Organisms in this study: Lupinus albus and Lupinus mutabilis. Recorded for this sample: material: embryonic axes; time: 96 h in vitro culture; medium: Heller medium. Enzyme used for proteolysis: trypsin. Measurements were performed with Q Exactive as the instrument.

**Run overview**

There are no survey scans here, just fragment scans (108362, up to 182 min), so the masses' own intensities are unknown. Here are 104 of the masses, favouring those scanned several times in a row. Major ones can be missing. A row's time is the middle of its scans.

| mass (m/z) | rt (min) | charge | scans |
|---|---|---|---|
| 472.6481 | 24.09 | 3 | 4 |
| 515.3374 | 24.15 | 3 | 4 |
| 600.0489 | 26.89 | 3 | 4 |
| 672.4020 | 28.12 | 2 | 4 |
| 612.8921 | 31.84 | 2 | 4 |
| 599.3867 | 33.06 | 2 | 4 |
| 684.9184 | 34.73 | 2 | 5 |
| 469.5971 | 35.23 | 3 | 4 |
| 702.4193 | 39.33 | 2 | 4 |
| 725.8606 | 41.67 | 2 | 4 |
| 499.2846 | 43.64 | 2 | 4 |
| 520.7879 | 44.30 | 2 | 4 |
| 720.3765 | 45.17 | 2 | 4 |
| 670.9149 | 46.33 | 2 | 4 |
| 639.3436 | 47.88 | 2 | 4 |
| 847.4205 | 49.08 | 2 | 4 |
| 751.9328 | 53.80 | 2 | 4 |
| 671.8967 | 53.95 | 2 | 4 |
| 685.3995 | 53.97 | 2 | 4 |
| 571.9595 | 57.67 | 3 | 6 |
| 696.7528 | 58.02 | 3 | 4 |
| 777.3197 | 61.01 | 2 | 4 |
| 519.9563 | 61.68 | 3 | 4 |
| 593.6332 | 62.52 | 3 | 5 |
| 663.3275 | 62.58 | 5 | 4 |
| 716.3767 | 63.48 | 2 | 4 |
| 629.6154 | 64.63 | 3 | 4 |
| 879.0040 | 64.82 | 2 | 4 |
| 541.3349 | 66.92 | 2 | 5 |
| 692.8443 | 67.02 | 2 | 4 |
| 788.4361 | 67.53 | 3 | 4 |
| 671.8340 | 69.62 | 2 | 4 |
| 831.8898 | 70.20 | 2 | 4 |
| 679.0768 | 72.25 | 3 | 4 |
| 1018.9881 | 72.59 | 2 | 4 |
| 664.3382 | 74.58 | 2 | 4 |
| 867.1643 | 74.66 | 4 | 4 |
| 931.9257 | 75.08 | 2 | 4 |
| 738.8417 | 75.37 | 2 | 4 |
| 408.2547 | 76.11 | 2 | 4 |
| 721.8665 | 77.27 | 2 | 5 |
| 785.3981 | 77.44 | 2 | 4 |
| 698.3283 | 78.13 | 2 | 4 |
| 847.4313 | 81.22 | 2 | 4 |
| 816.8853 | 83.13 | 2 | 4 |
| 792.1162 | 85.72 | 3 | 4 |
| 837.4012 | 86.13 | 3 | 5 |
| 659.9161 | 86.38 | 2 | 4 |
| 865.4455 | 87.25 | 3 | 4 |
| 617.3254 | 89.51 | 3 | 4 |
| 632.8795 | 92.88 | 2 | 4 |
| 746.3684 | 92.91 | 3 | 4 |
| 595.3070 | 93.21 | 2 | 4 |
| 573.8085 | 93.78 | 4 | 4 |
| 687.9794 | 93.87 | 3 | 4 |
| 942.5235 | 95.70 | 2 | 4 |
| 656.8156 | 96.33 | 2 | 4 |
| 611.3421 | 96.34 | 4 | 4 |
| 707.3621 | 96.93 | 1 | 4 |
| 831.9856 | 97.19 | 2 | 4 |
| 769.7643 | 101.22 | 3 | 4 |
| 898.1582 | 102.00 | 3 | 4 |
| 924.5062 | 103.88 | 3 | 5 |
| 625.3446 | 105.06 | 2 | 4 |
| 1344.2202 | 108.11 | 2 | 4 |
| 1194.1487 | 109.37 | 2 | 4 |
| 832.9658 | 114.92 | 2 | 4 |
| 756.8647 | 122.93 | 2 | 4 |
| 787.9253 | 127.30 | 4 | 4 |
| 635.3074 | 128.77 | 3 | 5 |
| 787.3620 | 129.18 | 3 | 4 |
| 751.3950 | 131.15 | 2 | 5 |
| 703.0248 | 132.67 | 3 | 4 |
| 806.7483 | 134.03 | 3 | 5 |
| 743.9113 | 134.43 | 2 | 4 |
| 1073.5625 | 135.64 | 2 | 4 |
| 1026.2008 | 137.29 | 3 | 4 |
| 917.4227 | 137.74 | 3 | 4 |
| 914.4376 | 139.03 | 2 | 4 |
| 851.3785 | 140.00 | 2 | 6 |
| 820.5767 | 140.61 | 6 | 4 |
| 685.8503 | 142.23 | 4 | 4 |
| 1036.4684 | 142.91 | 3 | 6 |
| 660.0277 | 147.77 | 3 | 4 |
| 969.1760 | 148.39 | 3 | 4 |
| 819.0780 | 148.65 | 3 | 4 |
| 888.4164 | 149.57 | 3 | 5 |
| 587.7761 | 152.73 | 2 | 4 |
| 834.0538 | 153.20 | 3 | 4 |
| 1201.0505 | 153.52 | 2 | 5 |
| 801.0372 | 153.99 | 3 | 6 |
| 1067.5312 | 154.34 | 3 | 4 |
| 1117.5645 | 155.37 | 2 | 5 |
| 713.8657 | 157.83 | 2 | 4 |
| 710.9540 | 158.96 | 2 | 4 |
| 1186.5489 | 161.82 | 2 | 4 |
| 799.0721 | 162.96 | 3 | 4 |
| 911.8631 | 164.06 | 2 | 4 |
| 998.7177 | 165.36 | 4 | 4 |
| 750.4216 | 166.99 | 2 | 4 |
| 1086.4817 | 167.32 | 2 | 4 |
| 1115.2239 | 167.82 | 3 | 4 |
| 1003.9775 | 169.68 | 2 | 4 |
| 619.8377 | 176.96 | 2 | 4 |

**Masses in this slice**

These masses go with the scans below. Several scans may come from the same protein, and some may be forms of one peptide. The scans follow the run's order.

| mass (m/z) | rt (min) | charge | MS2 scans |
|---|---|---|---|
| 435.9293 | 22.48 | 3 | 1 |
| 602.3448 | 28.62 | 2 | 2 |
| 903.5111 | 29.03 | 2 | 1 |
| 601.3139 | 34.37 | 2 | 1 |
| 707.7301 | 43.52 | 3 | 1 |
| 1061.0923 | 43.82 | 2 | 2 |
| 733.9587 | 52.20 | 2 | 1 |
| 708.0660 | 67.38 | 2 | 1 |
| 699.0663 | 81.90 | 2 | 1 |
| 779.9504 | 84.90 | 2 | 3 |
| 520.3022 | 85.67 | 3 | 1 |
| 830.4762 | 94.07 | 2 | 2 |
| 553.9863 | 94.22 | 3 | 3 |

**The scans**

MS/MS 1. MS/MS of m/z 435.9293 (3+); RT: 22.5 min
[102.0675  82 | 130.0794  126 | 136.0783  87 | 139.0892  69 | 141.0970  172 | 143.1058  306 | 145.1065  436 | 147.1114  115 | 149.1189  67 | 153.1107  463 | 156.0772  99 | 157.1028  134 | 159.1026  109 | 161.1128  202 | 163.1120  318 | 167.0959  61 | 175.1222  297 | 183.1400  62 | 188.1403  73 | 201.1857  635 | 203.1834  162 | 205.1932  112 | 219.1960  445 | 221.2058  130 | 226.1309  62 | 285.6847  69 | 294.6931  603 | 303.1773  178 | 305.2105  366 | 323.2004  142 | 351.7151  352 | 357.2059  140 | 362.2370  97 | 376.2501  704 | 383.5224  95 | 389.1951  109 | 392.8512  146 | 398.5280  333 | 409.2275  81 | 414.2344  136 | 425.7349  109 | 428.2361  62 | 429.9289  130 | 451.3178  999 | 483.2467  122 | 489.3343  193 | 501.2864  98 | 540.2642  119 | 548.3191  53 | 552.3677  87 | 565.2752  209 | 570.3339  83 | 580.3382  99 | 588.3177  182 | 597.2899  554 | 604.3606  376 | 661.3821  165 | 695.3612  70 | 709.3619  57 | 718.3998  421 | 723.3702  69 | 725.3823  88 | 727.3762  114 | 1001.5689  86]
Ranking: {"[iTRAQ8plex]-ALDGGHK[iTRAQ8plex]": 0.99}
Source protein: E1 ubiquitin-activating enzyme (Lalb_Chr15g0083111, A0A6A4PDN6, Lupinus albus)
Marked peaks:
451.3178 → y1
376.2501 → b1
294.6931 → y2^2
718.3998 → b5
604.3606 → b3
305.2105 → intact tag
351.7151 → y4^2
489.3343 → b2
661.3821 → b4
323.2004 → y3^2
429.9289 → p-18^3
409.2275 → y5^2
428.2361 → b6^2

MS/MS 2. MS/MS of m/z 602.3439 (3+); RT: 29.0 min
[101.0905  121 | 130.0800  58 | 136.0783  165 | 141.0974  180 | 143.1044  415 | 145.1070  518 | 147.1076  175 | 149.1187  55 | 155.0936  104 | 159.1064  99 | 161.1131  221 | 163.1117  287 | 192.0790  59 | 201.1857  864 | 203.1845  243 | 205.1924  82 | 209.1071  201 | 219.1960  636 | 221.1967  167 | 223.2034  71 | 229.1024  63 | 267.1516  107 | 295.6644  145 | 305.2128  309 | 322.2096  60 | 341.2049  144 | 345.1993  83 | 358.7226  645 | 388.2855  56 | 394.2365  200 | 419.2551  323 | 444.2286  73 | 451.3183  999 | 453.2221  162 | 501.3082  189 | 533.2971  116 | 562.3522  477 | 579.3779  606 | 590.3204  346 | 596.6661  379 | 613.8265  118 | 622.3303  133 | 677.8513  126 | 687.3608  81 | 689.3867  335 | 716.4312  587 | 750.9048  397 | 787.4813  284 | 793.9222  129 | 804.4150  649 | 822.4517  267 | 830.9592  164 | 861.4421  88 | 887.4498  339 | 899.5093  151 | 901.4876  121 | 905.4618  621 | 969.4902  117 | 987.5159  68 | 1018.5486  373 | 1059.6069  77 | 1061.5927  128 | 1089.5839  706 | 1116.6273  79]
Ranking: {"[iTRAQ8plex]-NNGVDTLAHQK[iTRAQ8plex]": 0.99}
Source protein: Isocitrate lyase (Lalb_Chr19g0135731, A0A6A4NH84, Lupinus albus)
Marked peaks:
451.3183 → y1
1089.5839 → b8
804.4150 → b5
358.7226 → y3^2
905.4618 → b6
579.3779 → y2
716.4312 → y3
562.3522 → y2-17
596.6661 → p-17^3
1018.5486 → b7
590.3204 → b3
887.4498 → b6-18
689.3867 → b4
419.2551 → b1
305.2128 → intact tag
787.4813 → y4
394.2365 → y4^2
501.3082 → y6^2
1061.5927 → a8
677.8513 → b10^2
613.8265 → b9^2
533.2971 → b2
1116.6273 → y7

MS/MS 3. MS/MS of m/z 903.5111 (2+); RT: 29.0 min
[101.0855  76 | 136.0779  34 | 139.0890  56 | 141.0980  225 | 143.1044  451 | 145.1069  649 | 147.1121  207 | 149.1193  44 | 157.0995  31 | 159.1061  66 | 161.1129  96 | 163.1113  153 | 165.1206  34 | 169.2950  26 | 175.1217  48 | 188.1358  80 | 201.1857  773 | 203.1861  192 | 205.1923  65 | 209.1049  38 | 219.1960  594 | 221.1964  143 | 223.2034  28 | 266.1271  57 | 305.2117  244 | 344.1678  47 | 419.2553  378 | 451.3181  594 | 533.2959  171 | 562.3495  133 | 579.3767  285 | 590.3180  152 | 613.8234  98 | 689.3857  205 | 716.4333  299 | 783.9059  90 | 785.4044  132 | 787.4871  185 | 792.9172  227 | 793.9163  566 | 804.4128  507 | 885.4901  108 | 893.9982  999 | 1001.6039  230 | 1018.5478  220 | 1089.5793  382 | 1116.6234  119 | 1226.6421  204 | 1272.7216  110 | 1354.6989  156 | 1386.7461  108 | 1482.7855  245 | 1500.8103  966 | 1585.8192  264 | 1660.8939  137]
Ranking: {"[iTRAQ8plex]-NNGVDTLAHQK[iTRAQ8plex] via the M+1 peak": 0.99}
Source protein: Isocitrate lyase (Lalb_Chr19g0135731, A0A6A4NH84, Lupinus albus)
Marked peaks:
893.9982 → p-18^2
451.3181 → y1
804.4128 → b5
1089.5793 → b8
419.2553 → b1
716.4333 → y3
579.3767 → y2
305.2117 → intact tag
1001.6039 → y6
1018.5478 → b7
689.3857 → b4
1226.6421 → b9
533.2959 → b2
1354.6989 → b10
590.3180 → b3
562.3495 → y2-17
1116.6234 → y7
1272.7216 → y9
1386.7461 → y10
613.8234 → b9^2
209.1049 → internal AH

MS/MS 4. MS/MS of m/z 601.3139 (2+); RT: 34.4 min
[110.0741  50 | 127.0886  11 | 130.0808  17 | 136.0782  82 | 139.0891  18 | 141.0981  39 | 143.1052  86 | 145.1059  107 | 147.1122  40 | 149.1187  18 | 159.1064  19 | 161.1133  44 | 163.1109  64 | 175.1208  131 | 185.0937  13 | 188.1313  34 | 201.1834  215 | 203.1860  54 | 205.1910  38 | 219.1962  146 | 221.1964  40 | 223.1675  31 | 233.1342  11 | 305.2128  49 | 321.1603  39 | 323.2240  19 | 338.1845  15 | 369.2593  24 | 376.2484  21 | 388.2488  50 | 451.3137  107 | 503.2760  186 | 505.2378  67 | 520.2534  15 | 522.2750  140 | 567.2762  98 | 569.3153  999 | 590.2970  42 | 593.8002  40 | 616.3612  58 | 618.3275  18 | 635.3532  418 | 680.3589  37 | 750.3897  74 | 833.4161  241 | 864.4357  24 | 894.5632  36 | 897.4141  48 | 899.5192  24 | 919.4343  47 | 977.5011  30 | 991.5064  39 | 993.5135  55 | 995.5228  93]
Ranking: {"[iTRAQ8plex]-M[Oxidation]DIPSYR": 0.70, "something else": 0.30}
Source protein: E1 ubiquitin-activating enzyme (Lalb_Chr15g0083111, A0A6A4PDN6, Lupinus albus), if the peptide is right
Marked peaks:
569.3153 → p-64^2
635.3532 → y5
503.2760 → b2-64
522.2750 → y4
175.1208 → y1
567.2762 → b2
136.0782 → immonium Y
750.3897 → y6
505.2378 → y4-17
616.3612 → b3-64
305.2128 → intact tag
321.1603 → y2-17
680.3589 → b3
864.4357 → b5
618.3275 → y5-17
338.1845 → y2

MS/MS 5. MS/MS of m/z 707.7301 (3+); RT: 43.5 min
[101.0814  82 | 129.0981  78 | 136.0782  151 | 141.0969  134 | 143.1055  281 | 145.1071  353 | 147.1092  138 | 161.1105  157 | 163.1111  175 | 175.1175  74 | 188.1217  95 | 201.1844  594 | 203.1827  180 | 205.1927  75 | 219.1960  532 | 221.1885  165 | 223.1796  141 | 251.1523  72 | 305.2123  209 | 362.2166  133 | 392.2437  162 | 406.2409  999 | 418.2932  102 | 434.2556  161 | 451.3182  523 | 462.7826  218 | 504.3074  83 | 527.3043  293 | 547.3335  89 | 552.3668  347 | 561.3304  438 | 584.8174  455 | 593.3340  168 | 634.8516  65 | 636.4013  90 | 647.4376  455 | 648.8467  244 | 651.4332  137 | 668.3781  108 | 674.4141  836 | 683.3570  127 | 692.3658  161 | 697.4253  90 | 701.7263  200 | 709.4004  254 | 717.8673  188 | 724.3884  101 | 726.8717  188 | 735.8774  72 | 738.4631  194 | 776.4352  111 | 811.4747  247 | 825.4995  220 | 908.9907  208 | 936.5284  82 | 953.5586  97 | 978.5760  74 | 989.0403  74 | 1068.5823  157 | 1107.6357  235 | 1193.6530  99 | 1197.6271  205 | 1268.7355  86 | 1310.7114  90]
Ranking: {"[iTRAQ8plex]-GAAGIHIEDQSSVTK[iTRAQ8plex]": 0.99}
Source protein: Isocitrate lyase (Lalb_Chr19g0135731, A0A6A4NH84, Lupinus albus)
Marked peaks:
406.2409 → b6^2
674.4141 → b5
451.3182 → y1
584.8174 → b9^2
561.3304 → b4
552.3668 → y2
527.3043 → b8^2
811.4747 → b6
648.8467 → b10^2
825.4995 → y5
462.7826 → b7^2
305.2123 → intact tag
1197.6271 → y8
701.7263 → p-18^3
738.4631 → y4
726.8717 → b12-18^2
692.3658 → b11^2
1068.5823 → y7
651.4332 → y3
683.3570 → b11-18^2
724.3884 → y10^2
953.5586 → y6
1310.7114 → y9
504.3074 → b3
936.5284 → y6-17
251.1523 → internal IH
735.8774 → b12^2

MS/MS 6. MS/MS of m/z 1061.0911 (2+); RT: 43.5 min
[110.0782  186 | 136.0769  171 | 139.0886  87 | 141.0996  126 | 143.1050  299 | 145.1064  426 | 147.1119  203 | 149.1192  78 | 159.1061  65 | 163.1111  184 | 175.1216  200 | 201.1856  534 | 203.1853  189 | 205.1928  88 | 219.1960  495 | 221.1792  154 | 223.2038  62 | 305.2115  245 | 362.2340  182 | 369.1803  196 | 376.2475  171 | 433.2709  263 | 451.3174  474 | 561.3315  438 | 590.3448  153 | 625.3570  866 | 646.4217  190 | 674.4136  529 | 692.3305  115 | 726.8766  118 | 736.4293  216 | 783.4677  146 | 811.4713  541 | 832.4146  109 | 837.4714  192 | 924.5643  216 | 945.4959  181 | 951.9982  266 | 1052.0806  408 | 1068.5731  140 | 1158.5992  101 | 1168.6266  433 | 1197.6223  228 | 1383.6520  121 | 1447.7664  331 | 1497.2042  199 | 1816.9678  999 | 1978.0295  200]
The same neutral mass as scan 5, in a different charge state and at about the same time. Shared peaks include that scan's b4, b5, b6, y1, y7 and y8.
Ranking: {"[iTRAQ8plex]-GAAGIHIEDQSSVTK[iTRAQ8plex]": 0.99}
Source protein: Isocitrate lyase (Lalb_Chr19g0135731, A0A6A4NH84, Lupinus albus)
Marked peaks:
811.4713 → b6
674.4136 → b5
451.3174 → y1
561.3315 → b4
1168.6266 → b9
1052.0806 → p-18^2
1447.7664 → y10
433.2709 → b2
305.2115 → intact tag
1197.6223 → y8
924.5643 → b7
646.4217 → a5
362.2340 → b1
1068.5731 → y7
726.8766 → b12-18^2

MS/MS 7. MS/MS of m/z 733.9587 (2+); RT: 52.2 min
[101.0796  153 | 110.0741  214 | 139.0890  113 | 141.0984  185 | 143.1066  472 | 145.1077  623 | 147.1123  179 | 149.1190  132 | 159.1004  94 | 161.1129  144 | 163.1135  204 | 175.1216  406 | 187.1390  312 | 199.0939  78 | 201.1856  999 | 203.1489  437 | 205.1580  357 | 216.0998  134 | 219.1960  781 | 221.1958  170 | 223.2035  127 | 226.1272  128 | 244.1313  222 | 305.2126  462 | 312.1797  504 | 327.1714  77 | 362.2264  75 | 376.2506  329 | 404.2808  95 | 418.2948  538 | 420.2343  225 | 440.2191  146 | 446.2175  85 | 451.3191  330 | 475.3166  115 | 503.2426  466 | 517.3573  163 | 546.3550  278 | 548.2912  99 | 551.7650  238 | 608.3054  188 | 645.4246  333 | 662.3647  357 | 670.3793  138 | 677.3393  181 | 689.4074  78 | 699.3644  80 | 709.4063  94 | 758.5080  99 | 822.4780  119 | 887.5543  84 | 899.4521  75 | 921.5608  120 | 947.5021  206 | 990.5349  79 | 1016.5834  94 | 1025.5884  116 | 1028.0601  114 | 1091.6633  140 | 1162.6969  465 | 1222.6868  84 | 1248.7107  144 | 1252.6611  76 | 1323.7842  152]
Ranking: {"[iTRAQ8plex]-AGIVIEEK[iTRAQ8plex]": 0.90}
Source protein: Secretory carrier-associated membrane protein (Lalb_Chr01g0005381, A0A6A4R3N7, Lupinus albus)
Marked peaks:
305.2126 → intact tag
645.4246 → b4
451.3191 → y1
376.2506 → b1
546.3550 → b3
1091.6633 → y7
921.5608 → y5
822.4780 → y4
758.5080 → b5
709.4063 → y3
1016.5834 → b7
887.5543 → b6

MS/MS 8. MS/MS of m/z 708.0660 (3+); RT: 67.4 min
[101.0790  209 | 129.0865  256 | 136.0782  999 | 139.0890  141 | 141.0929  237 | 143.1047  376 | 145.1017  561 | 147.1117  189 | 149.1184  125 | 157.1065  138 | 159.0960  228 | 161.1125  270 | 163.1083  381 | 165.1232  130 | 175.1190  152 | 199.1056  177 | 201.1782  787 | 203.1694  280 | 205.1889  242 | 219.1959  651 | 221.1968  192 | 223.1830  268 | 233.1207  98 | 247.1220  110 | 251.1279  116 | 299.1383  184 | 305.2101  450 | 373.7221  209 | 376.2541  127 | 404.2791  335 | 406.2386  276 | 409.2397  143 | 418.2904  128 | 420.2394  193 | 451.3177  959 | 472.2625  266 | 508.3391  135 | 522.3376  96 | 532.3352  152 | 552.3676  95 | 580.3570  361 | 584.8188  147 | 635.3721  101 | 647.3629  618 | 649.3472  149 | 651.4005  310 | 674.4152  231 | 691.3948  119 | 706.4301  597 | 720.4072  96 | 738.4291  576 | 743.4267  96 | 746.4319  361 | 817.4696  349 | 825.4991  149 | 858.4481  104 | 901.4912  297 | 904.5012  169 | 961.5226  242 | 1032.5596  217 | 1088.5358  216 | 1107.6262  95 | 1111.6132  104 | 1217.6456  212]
Ranking: {"[iTRAQ8plex]-GAAGIHIEDQSSVTK[iTRAQ8plex] via the M+1 peak": 0.60, "something else": 0.40}
Source protein: Isocitrate lyase (Lalb_Chr19g0135731, A0A6A4NH84, Lupinus albus), if the peptide is right
Marked peaks:
451.3177 → y1
406.2386 → b6^2
674.4152 → b5
825.4991 → y5
584.8188 → b9^2
552.3676 → y2

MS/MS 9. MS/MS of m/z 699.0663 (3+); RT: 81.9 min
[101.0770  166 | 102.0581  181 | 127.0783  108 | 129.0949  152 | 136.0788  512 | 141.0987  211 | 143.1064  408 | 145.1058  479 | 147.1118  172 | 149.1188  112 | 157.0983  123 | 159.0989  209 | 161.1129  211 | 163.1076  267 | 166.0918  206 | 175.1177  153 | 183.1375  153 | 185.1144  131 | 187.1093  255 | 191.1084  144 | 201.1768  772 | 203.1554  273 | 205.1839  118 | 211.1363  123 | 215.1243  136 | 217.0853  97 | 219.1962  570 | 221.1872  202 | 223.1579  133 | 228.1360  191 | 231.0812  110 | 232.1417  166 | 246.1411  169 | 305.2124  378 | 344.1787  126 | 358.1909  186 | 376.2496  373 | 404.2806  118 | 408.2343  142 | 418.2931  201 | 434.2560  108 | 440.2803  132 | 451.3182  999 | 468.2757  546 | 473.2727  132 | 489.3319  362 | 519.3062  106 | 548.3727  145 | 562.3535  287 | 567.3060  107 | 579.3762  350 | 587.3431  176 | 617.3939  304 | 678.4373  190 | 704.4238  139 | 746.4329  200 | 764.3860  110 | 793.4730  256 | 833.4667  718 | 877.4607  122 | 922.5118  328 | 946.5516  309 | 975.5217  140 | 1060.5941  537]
Ranking: {"[iTRAQ8plex]-AIQSEINIEDVQK[iTRAQ8plex]": 0.99}
Source protein: Putative Snf7 family protein (Lalb_Chr08g0238191, A0A6A4Q3G5, Lupinus albus)
Marked peaks:
451.3182 → y1
833.4667 → b5
1060.5941 → b7
305.2124 → intact tag
376.2496 → b1
489.3319 → b2
579.3762 → y2
922.5118 → y5
946.5516 → b6
617.3939 → b3
562.3535 → y2-17
793.4730 → y4
704.4238 → b4

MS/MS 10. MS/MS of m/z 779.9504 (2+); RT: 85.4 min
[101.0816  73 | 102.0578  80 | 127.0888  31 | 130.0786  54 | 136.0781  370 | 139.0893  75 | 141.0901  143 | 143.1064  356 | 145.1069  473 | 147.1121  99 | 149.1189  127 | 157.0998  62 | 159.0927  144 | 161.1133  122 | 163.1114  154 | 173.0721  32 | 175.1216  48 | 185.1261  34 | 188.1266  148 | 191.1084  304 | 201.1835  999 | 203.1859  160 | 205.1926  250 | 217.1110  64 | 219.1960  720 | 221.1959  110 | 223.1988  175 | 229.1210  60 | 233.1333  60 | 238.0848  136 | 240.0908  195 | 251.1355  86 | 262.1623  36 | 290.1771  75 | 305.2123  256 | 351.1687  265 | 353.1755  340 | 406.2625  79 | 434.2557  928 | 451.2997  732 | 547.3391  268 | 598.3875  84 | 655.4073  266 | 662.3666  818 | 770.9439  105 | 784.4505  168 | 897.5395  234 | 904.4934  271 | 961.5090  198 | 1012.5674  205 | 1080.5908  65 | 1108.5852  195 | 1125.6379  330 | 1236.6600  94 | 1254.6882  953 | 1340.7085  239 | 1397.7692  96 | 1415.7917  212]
Ranking: {"[iTRAQ8plex]-EIDIEGFK[iTRAQ8plex]": 0.99}
Source protein: NADH:ubiquinone reductase (non-electrogenic) (LLUT_LOCUS4979, A0AAV1W398, Lupinus luteus)
Marked peaks:
434.2557 → b1
662.3666 → b3
1125.6379 → y7
904.4934 → b5
547.3391 → b2
655.4073 → y3
305.2123 → intact tag
897.5395 → y5
1012.5674 → y6
961.5090 → b6
1108.5852 → b7
784.4505 → y4
770.9439 → p-18^2
598.3875 → y2
406.2625 → a1
1080.5908 → a7

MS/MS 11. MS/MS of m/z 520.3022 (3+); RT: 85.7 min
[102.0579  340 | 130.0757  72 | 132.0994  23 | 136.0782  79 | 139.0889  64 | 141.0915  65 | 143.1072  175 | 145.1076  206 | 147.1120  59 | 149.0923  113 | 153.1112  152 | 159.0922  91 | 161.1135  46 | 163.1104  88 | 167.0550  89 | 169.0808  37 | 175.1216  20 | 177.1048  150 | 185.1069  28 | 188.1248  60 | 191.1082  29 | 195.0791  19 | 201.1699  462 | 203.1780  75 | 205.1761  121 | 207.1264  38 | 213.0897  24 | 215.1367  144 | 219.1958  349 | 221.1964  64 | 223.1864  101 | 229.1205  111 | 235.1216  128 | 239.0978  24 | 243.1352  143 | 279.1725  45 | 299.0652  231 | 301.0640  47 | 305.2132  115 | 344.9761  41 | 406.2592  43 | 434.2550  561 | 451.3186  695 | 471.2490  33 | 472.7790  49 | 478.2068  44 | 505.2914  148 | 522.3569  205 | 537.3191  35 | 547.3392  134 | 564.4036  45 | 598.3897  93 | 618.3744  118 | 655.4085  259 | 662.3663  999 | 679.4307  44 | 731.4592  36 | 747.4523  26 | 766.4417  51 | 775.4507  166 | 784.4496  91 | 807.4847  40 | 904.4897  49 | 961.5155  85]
Same neutral mass as scan 10, in a different charge state and at about the same time. Shared peaks include that scan's b1, b2, b3, b5, b6, y2, y3 and y4.
Ranking: {"[iTRAQ8plex]-EIDIEGFK[iTRAQ8plex]": 0.99}
Source protein: NADH:ubiquinone reductase (non-electrogenic) (LLUT_LOCUS4979, A0AAV1W398, Lupinus luteus)
Marked peaks:
662.3663 → b3
451.3186 → y1
434.2550 → b1
655.4085 → y3
775.4507 → b4
547.3392 → b2
305.2132 → intact tag
598.3897 → y2
784.4496 → y4
961.5155 → b6
766.4417 → y4-18
904.4897 → b5
406.2592 → a1
747.4523 → a4

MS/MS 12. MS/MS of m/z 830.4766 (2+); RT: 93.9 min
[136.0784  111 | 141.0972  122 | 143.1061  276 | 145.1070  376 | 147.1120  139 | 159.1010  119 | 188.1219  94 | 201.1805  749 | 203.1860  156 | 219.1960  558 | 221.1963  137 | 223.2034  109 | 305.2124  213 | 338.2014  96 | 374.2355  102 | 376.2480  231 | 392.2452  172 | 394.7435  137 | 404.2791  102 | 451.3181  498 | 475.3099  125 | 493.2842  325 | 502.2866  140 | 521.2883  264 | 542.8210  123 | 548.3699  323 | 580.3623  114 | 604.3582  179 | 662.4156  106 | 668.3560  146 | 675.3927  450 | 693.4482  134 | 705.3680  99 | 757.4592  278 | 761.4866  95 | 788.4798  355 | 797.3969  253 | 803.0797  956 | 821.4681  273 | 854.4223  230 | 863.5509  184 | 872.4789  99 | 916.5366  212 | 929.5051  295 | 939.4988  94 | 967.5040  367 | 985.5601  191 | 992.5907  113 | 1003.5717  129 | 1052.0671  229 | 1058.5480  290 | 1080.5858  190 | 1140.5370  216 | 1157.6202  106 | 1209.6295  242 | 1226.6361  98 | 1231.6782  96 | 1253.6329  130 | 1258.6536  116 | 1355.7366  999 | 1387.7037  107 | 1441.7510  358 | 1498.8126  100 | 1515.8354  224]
Ranking: {"[iTRAQ8plex]-SEFEGLLEK[iTRAQ8plex]": 0.99}
Source protein: E1 ubiquitin-activating enzyme (Lalb_Chr15g0083111, A0A6A4PDN6, Lupinus albus)
Marked peaks:
451.3181 → y1
967.5040 → b6
821.4681 → p-18^2
521.2883 → b2
797.3969 → b4
1209.6295 → b8
854.4223 → b5
305.2124 → intact tag
1080.5858 → b7
863.5509 → y5
392.2452 → b1
668.3560 → b3
693.4482 → y3
580.3623 → y2
992.5907 → y6

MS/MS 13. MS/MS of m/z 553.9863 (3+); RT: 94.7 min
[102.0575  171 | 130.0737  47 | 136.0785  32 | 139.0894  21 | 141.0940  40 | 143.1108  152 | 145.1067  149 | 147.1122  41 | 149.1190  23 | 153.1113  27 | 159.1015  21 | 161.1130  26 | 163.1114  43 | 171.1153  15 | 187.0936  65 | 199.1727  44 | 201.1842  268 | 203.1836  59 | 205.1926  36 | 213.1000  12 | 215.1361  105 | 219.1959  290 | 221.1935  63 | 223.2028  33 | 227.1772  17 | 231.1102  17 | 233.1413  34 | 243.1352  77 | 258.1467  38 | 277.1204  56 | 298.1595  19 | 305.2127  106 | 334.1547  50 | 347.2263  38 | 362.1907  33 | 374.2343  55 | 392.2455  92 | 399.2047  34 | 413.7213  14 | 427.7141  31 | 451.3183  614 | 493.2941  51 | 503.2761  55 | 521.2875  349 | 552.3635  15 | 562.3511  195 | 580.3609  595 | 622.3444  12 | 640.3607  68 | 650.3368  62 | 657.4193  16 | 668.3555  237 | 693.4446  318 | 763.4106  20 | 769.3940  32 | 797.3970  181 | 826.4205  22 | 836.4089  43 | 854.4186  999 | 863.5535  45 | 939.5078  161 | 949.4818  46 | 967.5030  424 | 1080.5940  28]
The same neutral mass as scan 12, at another charge. Recurring here: scan 12's b4, b5, b6, b7, y1, y2, y3 and y5.
Ranking: {"[iTRAQ8plex]-SEFEGLLEK[iTRAQ8plex]": 0.99}
Source protein: E1 ubiquitin-activating enzyme (Lalb_Chr15g0083111, A0A6A4PDN6, Lupinus albus)
Marked peaks:
854.4186 → b5
451.3183 → y1
580.3609 → y2
967.5030 → b6
521.2875 → b2
693.4446 → y3
668.3555 → b3
562.3511 → y2-18
797.3970 → b4
939.5078 → a6
305.2127 → intact tag
392.2455 → b1
243.1352 → internal LE
640.3607 → a3
277.1204 → internal EF
503.2761 → b2-18
493.2941 → a2
863.5535 → y5
836.4089 → b5-18
347.2263 → y3^2
1080.5940 → b7
826.4205 → a5
227.1772 → internal LL

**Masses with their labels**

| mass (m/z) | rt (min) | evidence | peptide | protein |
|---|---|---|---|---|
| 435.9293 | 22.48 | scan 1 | [iTRAQ8plex]-ALDGGHK[iTRAQ8plex] | E1 ubiquitin-activating enzyme (A0A6A4PDN6) |
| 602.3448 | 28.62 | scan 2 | [iTRAQ8plex]-NNGVDTLAHQK[iTRAQ8plex] | Isocitrate lyase (A0A6A4NH84) |
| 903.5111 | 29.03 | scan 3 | [iTRAQ8plex]-NNGVDTLAHQK[iTRAQ8plex] via the M+1 peak | Isocitrate lyase (A0A6A4NH84) |
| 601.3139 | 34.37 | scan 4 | [iTRAQ8plex]-M[Oxidation]DIPSYR (uncertain) | E1 ubiquitin-activating enzyme (A0A6A4PDN6), if the peptide is right |
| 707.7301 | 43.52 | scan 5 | [iTRAQ8plex]-GAAGIHIEDQSSVTK[iTRAQ8plex] | Isocitrate lyase (A0A6A4NH84) |
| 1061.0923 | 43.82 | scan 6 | [iTRAQ8plex]-GAAGIHIEDQSSVTK[iTRAQ8plex] | Isocitrate lyase (A0A6A4NH84) |
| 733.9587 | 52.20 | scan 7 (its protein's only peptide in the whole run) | [iTRAQ8plex]-AGIVIEEK[iTRAQ8plex] | Secretory carrier-associated membrane protein (A0A6A4R3N7) (rests on one peptide) |
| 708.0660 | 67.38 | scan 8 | [iTRAQ8plex]-GAAGIHIEDQSSVTK[iTRAQ8plex] via the M+1 peak (uncertain) | Isocitrate lyase (A0A6A4NH84), if the peptide is right |
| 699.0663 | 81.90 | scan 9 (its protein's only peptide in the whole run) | [iTRAQ8plex]-AIQSEINIEDVQK[iTRAQ8plex] | Putative Snf7 family protein (A0A6A4Q3G5) (rests on one peptide) |
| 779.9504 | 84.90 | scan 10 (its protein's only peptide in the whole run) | [iTRAQ8plex]-EIDIEGFK[iTRAQ8plex] | NADH:ubiquinone reductase (non-electrogenic) (A0AAV1W398) (rests on one peptide) |
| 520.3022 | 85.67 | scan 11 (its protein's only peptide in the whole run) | [iTRAQ8plex]-EIDIEGFK[iTRAQ8plex] | NADH:ubiquinone reductase (non-electrogenic) (A0AAV1W398) (rests on one peptide) |
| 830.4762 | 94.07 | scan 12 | [iTRAQ8plex]-SEFEGLLEK[iTRAQ8plex] | E1 ubiquitin-activating enzyme (A0A6A4PDN6) |
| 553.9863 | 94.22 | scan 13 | [iTRAQ8plex]-SEFEGLLEK[iTRAQ8plex] | E1 ubiquitin-activating enzyme (A0A6A4PDN6) |

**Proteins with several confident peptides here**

- Scans 1, 12 and 13: 2 peptides of E1 ubiquitin-activating enzyme (Lalb_Chr15g0083111, A0A6A4PDN6, Lupinus albus). These scans cover residues 743-751 and 1012-1018 of its 1149 residues. Scan 4 may belong here too.
- Scans 2, 3, 5 and 6: 2 peptides of Isocitrate lyase (Lalb_Chr19g0135731, A0A6A4NH84, Lupinus albus). These scans cover residues 197-211 and 508-518 of its 575 residues. Scan 8 may belong here too.